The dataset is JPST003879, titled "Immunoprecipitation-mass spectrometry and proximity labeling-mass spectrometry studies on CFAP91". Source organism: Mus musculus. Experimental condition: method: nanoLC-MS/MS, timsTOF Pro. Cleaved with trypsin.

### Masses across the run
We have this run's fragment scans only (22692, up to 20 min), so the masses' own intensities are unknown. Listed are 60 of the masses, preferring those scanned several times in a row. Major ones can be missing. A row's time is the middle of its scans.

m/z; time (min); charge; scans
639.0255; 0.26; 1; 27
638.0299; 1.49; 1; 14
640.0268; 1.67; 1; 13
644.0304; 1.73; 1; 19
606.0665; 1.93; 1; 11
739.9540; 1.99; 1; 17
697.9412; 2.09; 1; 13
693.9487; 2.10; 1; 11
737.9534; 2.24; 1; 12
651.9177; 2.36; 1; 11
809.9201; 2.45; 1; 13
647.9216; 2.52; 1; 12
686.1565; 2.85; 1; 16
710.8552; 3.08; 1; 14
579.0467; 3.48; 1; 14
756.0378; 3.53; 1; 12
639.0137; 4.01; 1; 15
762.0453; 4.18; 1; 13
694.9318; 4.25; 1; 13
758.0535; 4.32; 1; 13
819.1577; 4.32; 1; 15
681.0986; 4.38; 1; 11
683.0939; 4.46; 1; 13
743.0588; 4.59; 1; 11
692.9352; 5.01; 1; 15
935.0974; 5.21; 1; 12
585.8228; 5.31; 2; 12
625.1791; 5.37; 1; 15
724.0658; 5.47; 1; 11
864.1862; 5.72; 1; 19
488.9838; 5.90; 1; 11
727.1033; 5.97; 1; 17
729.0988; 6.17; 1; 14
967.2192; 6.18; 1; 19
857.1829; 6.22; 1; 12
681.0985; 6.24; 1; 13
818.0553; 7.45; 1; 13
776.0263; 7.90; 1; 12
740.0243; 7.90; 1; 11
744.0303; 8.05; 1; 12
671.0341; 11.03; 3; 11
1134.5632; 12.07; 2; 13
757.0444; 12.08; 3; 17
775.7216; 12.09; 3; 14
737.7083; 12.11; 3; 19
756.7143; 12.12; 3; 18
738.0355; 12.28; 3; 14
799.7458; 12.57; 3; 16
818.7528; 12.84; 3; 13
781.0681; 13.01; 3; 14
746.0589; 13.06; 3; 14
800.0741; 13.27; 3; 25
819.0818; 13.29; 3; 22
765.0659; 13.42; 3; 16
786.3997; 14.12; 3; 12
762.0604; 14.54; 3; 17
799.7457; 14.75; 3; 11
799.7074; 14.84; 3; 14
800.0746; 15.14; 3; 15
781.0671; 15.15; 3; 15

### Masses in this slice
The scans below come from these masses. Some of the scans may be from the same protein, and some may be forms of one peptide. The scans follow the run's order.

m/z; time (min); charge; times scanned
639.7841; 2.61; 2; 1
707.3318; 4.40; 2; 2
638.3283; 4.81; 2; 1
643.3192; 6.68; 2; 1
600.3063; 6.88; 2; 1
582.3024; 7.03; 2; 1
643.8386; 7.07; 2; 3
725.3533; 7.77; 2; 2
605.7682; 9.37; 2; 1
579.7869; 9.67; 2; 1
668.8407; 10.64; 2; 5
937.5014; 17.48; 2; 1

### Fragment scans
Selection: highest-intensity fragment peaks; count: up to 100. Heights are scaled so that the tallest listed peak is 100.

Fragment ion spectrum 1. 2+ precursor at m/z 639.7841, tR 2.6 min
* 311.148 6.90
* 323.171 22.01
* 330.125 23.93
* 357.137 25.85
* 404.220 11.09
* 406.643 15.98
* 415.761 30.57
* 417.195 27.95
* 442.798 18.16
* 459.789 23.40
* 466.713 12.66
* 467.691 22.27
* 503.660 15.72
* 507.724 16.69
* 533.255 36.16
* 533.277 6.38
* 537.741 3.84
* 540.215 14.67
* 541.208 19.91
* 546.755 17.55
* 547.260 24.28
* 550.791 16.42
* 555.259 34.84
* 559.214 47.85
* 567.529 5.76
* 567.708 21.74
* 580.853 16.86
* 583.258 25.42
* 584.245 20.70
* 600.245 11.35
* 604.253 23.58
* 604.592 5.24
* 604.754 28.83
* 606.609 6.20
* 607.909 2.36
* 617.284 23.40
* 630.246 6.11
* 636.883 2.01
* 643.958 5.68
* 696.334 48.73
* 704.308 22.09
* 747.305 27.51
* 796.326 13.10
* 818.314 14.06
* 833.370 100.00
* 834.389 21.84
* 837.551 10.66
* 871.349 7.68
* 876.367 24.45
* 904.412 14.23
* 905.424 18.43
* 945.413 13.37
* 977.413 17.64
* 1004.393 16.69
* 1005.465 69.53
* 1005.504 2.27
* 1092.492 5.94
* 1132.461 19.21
Fragment assignments: y4 (404.22), y5 +E (533.26), y7 +HY (833.37), y7++ (417.20), y8 +A (904.41), y9 +T (1005.47), y10 +S (1092.49), y10++ (546.76), y11++ +D (604.25), b6 (583.26), b9 +YEE (1004.39), b11 +AG (1132.46), y10-H2O++ (537.74), b4-H2O (357.14), int HYEE (559.21), y11++ 13C (604.75)
Sequence: ADSTAHYEEAGK
How sure: high, 99%
Other candidates: none in contention
Source protein: IQ motif and ubiquitin-like domain-containing protein (Iqub, Q8CDK3)

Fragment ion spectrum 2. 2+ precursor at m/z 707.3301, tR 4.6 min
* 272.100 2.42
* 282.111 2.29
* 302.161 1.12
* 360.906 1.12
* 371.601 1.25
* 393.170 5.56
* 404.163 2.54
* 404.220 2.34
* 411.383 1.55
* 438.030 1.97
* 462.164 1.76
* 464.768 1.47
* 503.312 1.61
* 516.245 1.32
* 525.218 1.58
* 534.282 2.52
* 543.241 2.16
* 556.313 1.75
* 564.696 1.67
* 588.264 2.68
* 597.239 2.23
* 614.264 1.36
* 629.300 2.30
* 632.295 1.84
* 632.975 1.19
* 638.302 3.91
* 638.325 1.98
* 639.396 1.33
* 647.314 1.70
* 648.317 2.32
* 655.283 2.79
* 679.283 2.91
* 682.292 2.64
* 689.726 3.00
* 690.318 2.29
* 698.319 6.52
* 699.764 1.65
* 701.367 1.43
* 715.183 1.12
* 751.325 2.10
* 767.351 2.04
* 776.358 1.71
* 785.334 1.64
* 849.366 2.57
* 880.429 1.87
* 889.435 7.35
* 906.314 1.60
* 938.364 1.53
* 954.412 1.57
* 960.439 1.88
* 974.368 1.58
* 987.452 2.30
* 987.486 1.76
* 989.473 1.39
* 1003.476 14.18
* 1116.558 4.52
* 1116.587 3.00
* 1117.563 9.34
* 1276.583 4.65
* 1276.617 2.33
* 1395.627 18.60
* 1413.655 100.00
Fragment assignments: y3 +TQR (404.22), y5 +NE (647.31), y6 +E (776.36), y7 +L (889.44), y8 +N (1003.48), y9 +I (1116.56), y10 +C(cam) (1276.58), b4 (525.22), b5 +L (638.30), b6 +E (767.35), y4-NH3 (516.25), y5-H2O (629.30), b3-H2O (393.17), p-H2O++ (698.32), p (1413.66)
Sequence: HC(cam)INLENETQR
How sure: high, 99%
Other candidates: none in contention
Source protein: IQ motif and ubiquitin-like domain-containing protein (Iqub, Q8CDK3)

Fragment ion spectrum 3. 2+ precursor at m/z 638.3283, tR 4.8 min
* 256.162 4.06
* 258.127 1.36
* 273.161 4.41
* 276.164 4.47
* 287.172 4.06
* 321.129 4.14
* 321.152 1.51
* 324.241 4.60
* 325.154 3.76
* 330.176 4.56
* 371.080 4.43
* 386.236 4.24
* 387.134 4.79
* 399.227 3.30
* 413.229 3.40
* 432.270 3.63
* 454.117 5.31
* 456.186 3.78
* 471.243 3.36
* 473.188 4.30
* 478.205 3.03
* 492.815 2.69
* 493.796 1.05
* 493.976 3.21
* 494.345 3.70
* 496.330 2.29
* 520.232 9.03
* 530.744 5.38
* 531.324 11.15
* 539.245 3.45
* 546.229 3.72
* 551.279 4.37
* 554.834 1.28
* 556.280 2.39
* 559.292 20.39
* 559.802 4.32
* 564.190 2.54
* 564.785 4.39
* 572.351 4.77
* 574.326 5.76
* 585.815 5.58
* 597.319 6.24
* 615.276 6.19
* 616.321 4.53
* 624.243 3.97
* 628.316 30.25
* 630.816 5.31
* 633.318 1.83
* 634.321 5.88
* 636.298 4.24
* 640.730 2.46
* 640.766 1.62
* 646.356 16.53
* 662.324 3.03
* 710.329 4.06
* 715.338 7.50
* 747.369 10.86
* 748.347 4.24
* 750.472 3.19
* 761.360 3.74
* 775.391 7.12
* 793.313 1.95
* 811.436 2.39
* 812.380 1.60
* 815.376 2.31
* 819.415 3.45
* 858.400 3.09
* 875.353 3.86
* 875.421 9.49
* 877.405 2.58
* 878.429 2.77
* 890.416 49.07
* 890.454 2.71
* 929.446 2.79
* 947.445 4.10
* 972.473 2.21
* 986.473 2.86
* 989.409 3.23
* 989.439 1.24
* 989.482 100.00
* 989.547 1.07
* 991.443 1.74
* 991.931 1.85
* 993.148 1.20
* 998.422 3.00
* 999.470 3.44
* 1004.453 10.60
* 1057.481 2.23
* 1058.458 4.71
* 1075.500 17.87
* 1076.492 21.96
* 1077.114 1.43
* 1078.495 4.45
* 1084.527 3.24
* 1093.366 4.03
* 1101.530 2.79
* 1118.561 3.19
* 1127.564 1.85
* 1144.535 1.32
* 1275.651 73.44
Fragment assignments: y2 +TR (276.16), y5 +LAA (531.32), y6 +D (646.36), y7 +E (775.39), y8 +D (890.42), y9 +V (989.48), y10++ +K (559.29), b2 +(cam)-TK (287.17), b3 +V (386.24), b7 (858.40), b8 +A (929.45), b10 +AT (1101.53), b10++ (551.28), y3-NH3 (330.18), y9-NH3 (972.47), b10-NH3 (1084.53), p (1275.65), int LAA (256.16), int DEDL (473.19)
Sequence: (cam)-TKVDEDLAATR
How sure: medium, 65%
Other candidates: another sequence or form, very low, 35%
Source protein: Immunity related GTPase cinema (Irgc, D3Z720), if the peptide is right

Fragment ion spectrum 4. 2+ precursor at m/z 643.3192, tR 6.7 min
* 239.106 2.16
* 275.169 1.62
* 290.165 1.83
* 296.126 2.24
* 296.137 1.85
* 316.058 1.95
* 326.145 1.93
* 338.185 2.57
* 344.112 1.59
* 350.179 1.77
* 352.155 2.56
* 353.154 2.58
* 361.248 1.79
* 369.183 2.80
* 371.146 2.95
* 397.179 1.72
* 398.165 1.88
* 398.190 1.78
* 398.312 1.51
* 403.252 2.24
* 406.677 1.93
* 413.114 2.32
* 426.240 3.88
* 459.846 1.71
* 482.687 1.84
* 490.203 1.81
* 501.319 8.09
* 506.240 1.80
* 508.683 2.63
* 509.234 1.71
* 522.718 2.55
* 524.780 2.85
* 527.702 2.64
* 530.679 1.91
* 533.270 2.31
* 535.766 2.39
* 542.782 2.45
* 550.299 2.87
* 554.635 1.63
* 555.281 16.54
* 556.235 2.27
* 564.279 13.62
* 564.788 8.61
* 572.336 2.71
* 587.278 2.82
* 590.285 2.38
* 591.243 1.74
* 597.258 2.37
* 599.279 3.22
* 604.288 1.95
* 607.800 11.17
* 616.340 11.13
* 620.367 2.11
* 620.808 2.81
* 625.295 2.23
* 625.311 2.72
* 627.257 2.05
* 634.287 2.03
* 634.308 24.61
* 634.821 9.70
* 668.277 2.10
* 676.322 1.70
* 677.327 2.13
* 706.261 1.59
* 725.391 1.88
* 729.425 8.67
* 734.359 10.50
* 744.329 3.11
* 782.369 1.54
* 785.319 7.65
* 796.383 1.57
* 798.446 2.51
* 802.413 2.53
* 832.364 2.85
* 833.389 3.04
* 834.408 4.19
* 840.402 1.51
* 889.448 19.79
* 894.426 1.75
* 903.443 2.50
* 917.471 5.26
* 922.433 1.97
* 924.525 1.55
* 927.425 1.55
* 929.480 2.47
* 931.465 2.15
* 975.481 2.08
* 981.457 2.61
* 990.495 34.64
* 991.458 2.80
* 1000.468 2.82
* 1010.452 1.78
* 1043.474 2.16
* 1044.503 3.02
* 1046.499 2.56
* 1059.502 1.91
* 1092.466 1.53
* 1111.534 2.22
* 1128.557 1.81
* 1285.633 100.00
Fragment assignments: y5 (501.32), y6 +D (616.34), y7 +L (729.43), y8 +C(cam) (889.45), y9 +T (990.50), y10++ +H (564.28), y11++ +S (607.80), b3 +ASH (296.14), b4 +T (397.18), b7 +C(cam)LD (785.32), b11 (1111.53), y10-H2O++ (555.28), y11-NH3++ (599.28), p-H2O++ (634.31), p (1285.63), int SHT (326.15)
Sequence: ASHTC(cam)LDVIGGR
How sure: high, 99%
Other candidates: none in contention
Source protein: Beta-gamma crystallin domain containing 3 (Crybg3, A0A338P6N4)

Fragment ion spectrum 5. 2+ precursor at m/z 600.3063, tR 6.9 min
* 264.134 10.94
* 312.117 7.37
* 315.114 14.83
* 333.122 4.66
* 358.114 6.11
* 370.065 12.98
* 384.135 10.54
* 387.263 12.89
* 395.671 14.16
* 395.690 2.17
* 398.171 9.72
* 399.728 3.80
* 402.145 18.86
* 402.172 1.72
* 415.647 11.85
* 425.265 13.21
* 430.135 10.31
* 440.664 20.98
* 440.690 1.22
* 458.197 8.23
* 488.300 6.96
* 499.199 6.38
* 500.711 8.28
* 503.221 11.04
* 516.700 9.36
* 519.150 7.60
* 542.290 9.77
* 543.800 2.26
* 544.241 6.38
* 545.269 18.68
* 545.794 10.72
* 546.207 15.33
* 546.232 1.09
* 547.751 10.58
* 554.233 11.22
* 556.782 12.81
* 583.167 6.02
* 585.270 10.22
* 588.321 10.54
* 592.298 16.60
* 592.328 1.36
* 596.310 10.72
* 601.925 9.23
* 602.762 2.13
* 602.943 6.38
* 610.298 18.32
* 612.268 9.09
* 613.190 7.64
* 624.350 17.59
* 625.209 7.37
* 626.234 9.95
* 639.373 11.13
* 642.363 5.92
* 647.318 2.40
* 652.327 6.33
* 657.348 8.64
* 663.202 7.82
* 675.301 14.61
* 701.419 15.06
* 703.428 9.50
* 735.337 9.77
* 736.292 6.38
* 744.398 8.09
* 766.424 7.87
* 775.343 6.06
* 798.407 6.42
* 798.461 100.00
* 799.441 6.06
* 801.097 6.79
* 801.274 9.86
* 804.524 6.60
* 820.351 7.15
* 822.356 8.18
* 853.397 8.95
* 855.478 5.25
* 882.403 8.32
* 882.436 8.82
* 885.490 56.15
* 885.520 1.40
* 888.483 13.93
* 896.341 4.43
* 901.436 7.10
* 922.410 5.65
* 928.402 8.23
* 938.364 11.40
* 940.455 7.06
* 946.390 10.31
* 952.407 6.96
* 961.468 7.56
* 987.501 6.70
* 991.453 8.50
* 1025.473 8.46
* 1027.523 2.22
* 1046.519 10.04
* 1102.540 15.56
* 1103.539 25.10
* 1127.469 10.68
Fragment assignments: y3 +IHR (425.27), y4 +Y (588.32), y5 +I (701.42), y6 +P (798.46), y6++ (399.73), y7 +S (885.49), y9 +GC(cam) (1102.54), b3 +PGC(cam) (315.11), b4 +S (402.15), b5 +P (499.20), b7 +IY (775.34), b9 +IH (1025.47), y8-H2O (1027.52), b4-H2O (384.14), int PIYIH (624.35)
Sequence: PGC(cam)SPIYIHR
How sure: high, 99%
Other candidates: none in contention
Source protein: Beta-gamma crystallin domain containing 3 (Crybg3, A0A338P6N4)

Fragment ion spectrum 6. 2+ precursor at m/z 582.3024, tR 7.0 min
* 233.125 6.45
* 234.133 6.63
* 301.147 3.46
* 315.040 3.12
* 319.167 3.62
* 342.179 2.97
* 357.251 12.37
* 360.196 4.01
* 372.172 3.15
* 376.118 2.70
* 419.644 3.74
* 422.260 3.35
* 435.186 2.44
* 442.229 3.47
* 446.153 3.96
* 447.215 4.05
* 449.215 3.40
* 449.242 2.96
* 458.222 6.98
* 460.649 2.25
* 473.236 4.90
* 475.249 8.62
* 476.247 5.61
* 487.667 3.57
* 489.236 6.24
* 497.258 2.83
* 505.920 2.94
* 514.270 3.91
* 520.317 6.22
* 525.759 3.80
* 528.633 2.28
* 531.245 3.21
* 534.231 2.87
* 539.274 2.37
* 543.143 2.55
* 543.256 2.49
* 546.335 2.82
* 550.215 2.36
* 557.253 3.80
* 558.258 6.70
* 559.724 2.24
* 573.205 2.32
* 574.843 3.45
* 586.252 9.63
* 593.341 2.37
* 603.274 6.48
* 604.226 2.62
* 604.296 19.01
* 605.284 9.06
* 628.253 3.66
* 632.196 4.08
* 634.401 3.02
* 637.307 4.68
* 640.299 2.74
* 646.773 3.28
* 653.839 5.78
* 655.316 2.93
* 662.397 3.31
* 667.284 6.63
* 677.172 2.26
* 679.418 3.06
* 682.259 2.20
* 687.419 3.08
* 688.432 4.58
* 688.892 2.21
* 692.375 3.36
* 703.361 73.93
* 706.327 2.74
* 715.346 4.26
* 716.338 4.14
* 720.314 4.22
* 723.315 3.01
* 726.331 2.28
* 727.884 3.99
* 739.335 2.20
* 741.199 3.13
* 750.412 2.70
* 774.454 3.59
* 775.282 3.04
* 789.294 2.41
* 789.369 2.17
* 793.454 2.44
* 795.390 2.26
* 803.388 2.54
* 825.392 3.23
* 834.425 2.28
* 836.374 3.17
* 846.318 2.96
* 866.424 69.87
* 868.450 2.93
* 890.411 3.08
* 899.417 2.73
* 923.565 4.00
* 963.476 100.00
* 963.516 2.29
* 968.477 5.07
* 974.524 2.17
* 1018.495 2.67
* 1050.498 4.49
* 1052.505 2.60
Fragment assignments: y4 (475.25), y5 +E (604.30), y6 +V (703.36), y7 +Y (866.42), y8 +P (963.48), y9 +S (1050.50), y9++ (525.76), b7 (803.39), y4-NH3 (458.22), y8-H2O++ (473.24), int VENV (442.23), int PYVE (489.24), int PYVEN (603.27)
Sequence: LSPYVENVDK
How sure: high, 99%
Other candidates: none in contention
Source protein: Beta-gamma crystallin domain containing 3 (Crybg3, A0A338P6N4)

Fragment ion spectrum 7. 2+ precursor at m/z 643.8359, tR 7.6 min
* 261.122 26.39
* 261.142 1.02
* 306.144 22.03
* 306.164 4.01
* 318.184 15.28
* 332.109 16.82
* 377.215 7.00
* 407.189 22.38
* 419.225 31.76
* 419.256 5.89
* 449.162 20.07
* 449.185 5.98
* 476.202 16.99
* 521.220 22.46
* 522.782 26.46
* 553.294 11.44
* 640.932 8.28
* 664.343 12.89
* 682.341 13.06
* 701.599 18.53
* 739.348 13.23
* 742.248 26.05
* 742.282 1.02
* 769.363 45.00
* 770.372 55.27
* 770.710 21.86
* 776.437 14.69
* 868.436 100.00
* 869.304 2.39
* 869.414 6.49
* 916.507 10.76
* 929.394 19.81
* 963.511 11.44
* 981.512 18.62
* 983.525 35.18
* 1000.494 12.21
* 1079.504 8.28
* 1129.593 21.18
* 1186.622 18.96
Fragment assignments: y4 (553.29), y5 +E (682.34), y6 +S (769.36), y7 +V (868.44), y8 +L (981.51), b3 +TGF (306.14), b4 +L (419.23), y5-H2O (664.34), y8-H2O (963.51), int SED (332.11), int DYK (407.19)
Sequence: TGFLVSEDYKK
How sure: high, 99%
Other candidates: none in contention
Source protein: Beta-gamma crystallin domain containing 3 (Crybg3, A0A338P6N4)

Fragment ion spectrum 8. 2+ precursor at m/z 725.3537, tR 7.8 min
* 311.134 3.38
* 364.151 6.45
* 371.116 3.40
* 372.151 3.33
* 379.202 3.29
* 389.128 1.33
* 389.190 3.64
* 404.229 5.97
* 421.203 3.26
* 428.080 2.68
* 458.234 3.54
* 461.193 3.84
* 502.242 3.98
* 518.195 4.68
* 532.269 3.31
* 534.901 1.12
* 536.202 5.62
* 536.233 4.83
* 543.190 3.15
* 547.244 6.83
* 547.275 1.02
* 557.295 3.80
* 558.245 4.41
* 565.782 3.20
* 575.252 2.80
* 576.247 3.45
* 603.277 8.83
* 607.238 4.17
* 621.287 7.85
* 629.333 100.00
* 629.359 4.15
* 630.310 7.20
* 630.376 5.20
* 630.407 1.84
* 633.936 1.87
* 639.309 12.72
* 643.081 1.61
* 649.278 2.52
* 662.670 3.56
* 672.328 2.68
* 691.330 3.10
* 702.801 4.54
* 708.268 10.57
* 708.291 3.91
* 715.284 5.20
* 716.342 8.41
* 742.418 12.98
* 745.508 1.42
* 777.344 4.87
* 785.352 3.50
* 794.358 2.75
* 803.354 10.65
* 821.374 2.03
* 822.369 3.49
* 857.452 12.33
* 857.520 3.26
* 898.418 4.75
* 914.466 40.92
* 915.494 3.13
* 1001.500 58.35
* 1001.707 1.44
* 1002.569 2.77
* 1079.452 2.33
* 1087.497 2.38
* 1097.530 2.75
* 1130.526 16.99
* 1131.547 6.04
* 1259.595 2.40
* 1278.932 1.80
Fragment assignments: y4 (404.23), y6 +PQ (629.33), y7 +I (742.42), y8 +D (857.45), y9 +G (914.47), y10 +S (1001.50), y11 +E (1130.53), y11++ (565.78), y12++ +F (639.31), b5 (536.23), b7 +GD (708.29), b8 +I (821.37), y12-H2O (1259.60), y12-H2O++ (630.31), b6-H2O (575.25), b8-H2O (803.35), p-H2O++ (716.34), int FES (364.15), int ESGD (389.13)
Sequence: TAFESGDIPQAASR
How sure: high, 99%
Other candidates: none in contention
Source protein: Immunity related GTPase cinema (Irgc, D3Z720)

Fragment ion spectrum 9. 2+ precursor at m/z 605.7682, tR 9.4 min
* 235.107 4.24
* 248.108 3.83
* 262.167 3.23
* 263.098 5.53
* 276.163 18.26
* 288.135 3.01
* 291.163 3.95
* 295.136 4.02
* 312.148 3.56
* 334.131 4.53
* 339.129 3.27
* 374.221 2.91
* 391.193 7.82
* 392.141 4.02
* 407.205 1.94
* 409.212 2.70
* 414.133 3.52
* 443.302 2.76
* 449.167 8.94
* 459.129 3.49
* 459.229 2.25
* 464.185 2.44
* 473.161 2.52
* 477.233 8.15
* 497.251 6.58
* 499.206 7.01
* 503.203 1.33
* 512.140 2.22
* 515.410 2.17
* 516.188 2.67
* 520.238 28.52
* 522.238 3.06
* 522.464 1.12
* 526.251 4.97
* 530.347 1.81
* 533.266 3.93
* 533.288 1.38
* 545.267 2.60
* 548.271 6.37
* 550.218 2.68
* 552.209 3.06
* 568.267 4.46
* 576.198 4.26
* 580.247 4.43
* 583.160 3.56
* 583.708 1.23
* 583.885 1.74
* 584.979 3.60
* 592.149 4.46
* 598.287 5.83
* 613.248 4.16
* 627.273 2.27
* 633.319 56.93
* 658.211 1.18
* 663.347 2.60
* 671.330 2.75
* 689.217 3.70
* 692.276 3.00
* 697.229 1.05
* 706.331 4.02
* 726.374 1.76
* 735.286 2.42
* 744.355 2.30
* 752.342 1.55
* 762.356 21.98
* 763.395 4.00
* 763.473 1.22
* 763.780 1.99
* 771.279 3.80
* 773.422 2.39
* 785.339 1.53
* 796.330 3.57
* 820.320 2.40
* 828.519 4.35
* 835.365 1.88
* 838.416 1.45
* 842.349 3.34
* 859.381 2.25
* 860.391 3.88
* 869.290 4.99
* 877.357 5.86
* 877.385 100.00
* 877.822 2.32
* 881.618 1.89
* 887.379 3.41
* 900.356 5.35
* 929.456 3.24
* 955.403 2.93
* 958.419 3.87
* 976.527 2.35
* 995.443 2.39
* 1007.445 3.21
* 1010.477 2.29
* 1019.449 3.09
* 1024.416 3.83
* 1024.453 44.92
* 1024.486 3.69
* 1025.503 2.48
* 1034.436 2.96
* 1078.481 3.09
Fragment assignments: y2 +TR (276.16), y3 +D (391.19), y4 +E (520.24), y5 +I (633.32), y6 +E (762.36), y7 +D (877.39), y8 +F (1024.45), b4 (449.17), b7 +EIE (820.32), y4-NH3 (503.20), y6-H2O (744.36), y7-H2O (859.38), y8-NH3 (1007.45), y9-NH3 (1078.48), int FDE (392.14)
Sequence: DAFDEIEDTR
How sure: high, 99%
Other candidates: none in contention
Source protein: Beta-gamma crystallin domain containing 3 (Crybg3, A0A338P6N4)

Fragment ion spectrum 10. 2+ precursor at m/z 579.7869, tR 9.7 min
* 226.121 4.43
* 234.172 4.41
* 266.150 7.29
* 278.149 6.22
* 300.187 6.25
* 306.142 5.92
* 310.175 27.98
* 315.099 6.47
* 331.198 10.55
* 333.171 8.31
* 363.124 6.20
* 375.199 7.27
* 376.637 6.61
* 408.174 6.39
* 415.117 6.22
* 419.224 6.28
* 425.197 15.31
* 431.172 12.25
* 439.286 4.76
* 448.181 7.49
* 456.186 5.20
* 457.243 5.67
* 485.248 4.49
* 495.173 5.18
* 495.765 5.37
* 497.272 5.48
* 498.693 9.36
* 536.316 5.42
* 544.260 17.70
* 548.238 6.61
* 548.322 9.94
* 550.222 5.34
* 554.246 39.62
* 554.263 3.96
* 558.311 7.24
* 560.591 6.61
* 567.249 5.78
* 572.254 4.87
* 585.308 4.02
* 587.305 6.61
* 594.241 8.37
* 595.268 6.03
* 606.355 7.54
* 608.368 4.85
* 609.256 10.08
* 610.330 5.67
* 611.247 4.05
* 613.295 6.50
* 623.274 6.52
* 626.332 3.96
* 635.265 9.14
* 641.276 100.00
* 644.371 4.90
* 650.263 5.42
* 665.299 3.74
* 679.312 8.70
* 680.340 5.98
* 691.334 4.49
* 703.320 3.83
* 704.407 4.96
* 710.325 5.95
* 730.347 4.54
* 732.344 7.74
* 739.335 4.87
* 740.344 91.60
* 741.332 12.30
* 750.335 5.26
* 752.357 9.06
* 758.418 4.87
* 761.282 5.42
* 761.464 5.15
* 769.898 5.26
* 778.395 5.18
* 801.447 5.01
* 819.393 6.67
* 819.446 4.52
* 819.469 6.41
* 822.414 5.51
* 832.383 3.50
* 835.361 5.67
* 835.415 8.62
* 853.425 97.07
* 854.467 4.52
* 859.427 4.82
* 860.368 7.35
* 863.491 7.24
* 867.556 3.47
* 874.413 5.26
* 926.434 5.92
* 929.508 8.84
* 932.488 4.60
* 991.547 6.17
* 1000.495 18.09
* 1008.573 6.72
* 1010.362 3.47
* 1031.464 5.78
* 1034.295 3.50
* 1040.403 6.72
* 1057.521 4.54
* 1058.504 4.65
Relative to scan 7, this peptide measures about 128.10 Da lighter. Shared peaks include scan 7's b3 and b4. Shifted by that mass: that scan's y4 to 425.20 (y3 here), y5 to 554.25 (y4 here), y6 to 641.28 (y5 here), y7 to 740.34 (y6 here), y8 to 853.43 (y7 here).
Fragment assignments: y2 +YK (310.18), y3 +D (425.20), y4 +E (554.25), y5 +S (641.28), y6 +V (740.34), y7 +L (853.43), y8 +F (1000.50), y9 +G (1057.52), b3 +TGF (306.14), b4 +L (419.22), y3-NH3 (408.17), y5-H2O (623.27), y7-H2O (835.42), a3 (278.15), int SEDY (495.17)
Sequence: TGFLVSEDYK
How sure: high, 99%
Other candidates: none in contention
Source protein: Beta-gamma crystallin domain containing 3 (Crybg3, A0A338P6N4)

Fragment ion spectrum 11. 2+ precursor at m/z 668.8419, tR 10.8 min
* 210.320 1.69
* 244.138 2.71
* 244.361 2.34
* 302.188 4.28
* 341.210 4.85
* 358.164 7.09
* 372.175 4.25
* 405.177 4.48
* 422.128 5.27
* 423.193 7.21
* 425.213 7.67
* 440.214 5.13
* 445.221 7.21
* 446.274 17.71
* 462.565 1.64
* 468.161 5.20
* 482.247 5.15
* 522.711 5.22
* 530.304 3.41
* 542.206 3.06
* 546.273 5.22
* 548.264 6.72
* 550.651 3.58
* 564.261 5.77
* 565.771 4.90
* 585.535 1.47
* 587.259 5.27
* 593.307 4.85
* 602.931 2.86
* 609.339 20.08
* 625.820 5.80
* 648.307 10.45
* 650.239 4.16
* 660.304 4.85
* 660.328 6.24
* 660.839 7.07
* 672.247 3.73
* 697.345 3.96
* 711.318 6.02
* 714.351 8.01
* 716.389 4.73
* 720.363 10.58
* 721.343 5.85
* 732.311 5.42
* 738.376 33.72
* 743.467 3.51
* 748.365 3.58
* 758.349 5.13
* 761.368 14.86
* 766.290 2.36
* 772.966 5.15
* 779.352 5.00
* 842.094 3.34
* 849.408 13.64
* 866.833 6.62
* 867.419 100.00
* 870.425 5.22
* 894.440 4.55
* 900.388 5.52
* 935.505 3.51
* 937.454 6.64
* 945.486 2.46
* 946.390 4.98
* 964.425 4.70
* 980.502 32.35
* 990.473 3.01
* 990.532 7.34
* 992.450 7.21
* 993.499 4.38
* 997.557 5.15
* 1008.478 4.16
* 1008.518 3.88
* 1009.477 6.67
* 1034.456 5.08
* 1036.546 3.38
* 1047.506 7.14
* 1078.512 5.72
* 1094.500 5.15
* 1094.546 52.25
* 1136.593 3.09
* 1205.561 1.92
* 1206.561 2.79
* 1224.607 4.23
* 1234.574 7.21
Fragment assignments: y4 (446.27), y5 +Y (609.34), y6 +E (738.38), y7 +E (867.42), y8 +L (980.50), y9 +N (1094.55), b8 (992.45), y6-H2O (720.36), y6-NH3 (721.34), y7-H2O (849.41), y7-H2O++ (425.21), y8-NH3++ (482.25), y10-NH3 (1206.56), b6-NH3 (711.32), p-NH3++ (660.33), int LEE (372.18)
Sequence: IENLEEYTGLR
How sure: high, 99%
Other candidates: none in contention
Source protein: Dynein axonemal assembly factor 1 (Dnaaf1, Q9D2H9)

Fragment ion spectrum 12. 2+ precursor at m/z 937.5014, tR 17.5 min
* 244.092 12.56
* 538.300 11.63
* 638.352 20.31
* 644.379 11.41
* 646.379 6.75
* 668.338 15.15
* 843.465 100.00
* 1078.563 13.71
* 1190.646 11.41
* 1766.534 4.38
Fragment assignments: y5 (644.38), y7 +AQ (843.47), y10 +IYA (1190.65), int NE (244.09)
Sequence: ELVNEVIYAAQENLIR
How sure: low, 60%
Other candidates: another sequence or form, low, 40%
Source protein: Beta-gamma crystallin domain containing 3 (Crybg3, A0A338P6N4), if the peptide is right

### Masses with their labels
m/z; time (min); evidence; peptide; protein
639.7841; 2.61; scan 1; ADSTAHYEEAGK; Iqub
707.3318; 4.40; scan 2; HC(cam)INLENETQR; Iqub
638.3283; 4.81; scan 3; (cam)-TKVDEDLAATR (uncertain); Irgc, if the peptide is right
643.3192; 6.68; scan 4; ASHTC(cam)LDVIGGR; Crybg3
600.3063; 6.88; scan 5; PGC(cam)SPIYIHR; Crybg3
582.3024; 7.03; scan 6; LSPYVENVDK; Crybg3
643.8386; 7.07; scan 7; TGFLVSEDYKK; Crybg3
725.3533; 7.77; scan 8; TAFESGDIPQAASR; Irgc
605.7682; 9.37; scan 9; DAFDEIEDTR; Crybg3
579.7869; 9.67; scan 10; TGFLVSEDYK; Crybg3
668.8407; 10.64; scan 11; IENLEEYTGLR; Dnaaf1
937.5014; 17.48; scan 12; ELVNEVIYAAQENLIR (uncertain); Crybg3, if the peptide is right

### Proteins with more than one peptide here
- Scans 1 and 2: 2 peptides of IQ motif and ubiquitin-like domain-containing protein (Iqub, Q8CDK3). These scans cover residues 10-21 and 623-633 of its 788 residues.
- Scans 4, 5, 6, 7, 9 and 10: 6 peptides of Beta-gamma crystallin domain containing 3 (Crybg3, A0A338P6N4). These scans cover residues 1303-1312, 1424-1434, 2256-2265, 2379-2388 and 2871-2882 of its 2952 residues. Scan 12 may belong here too.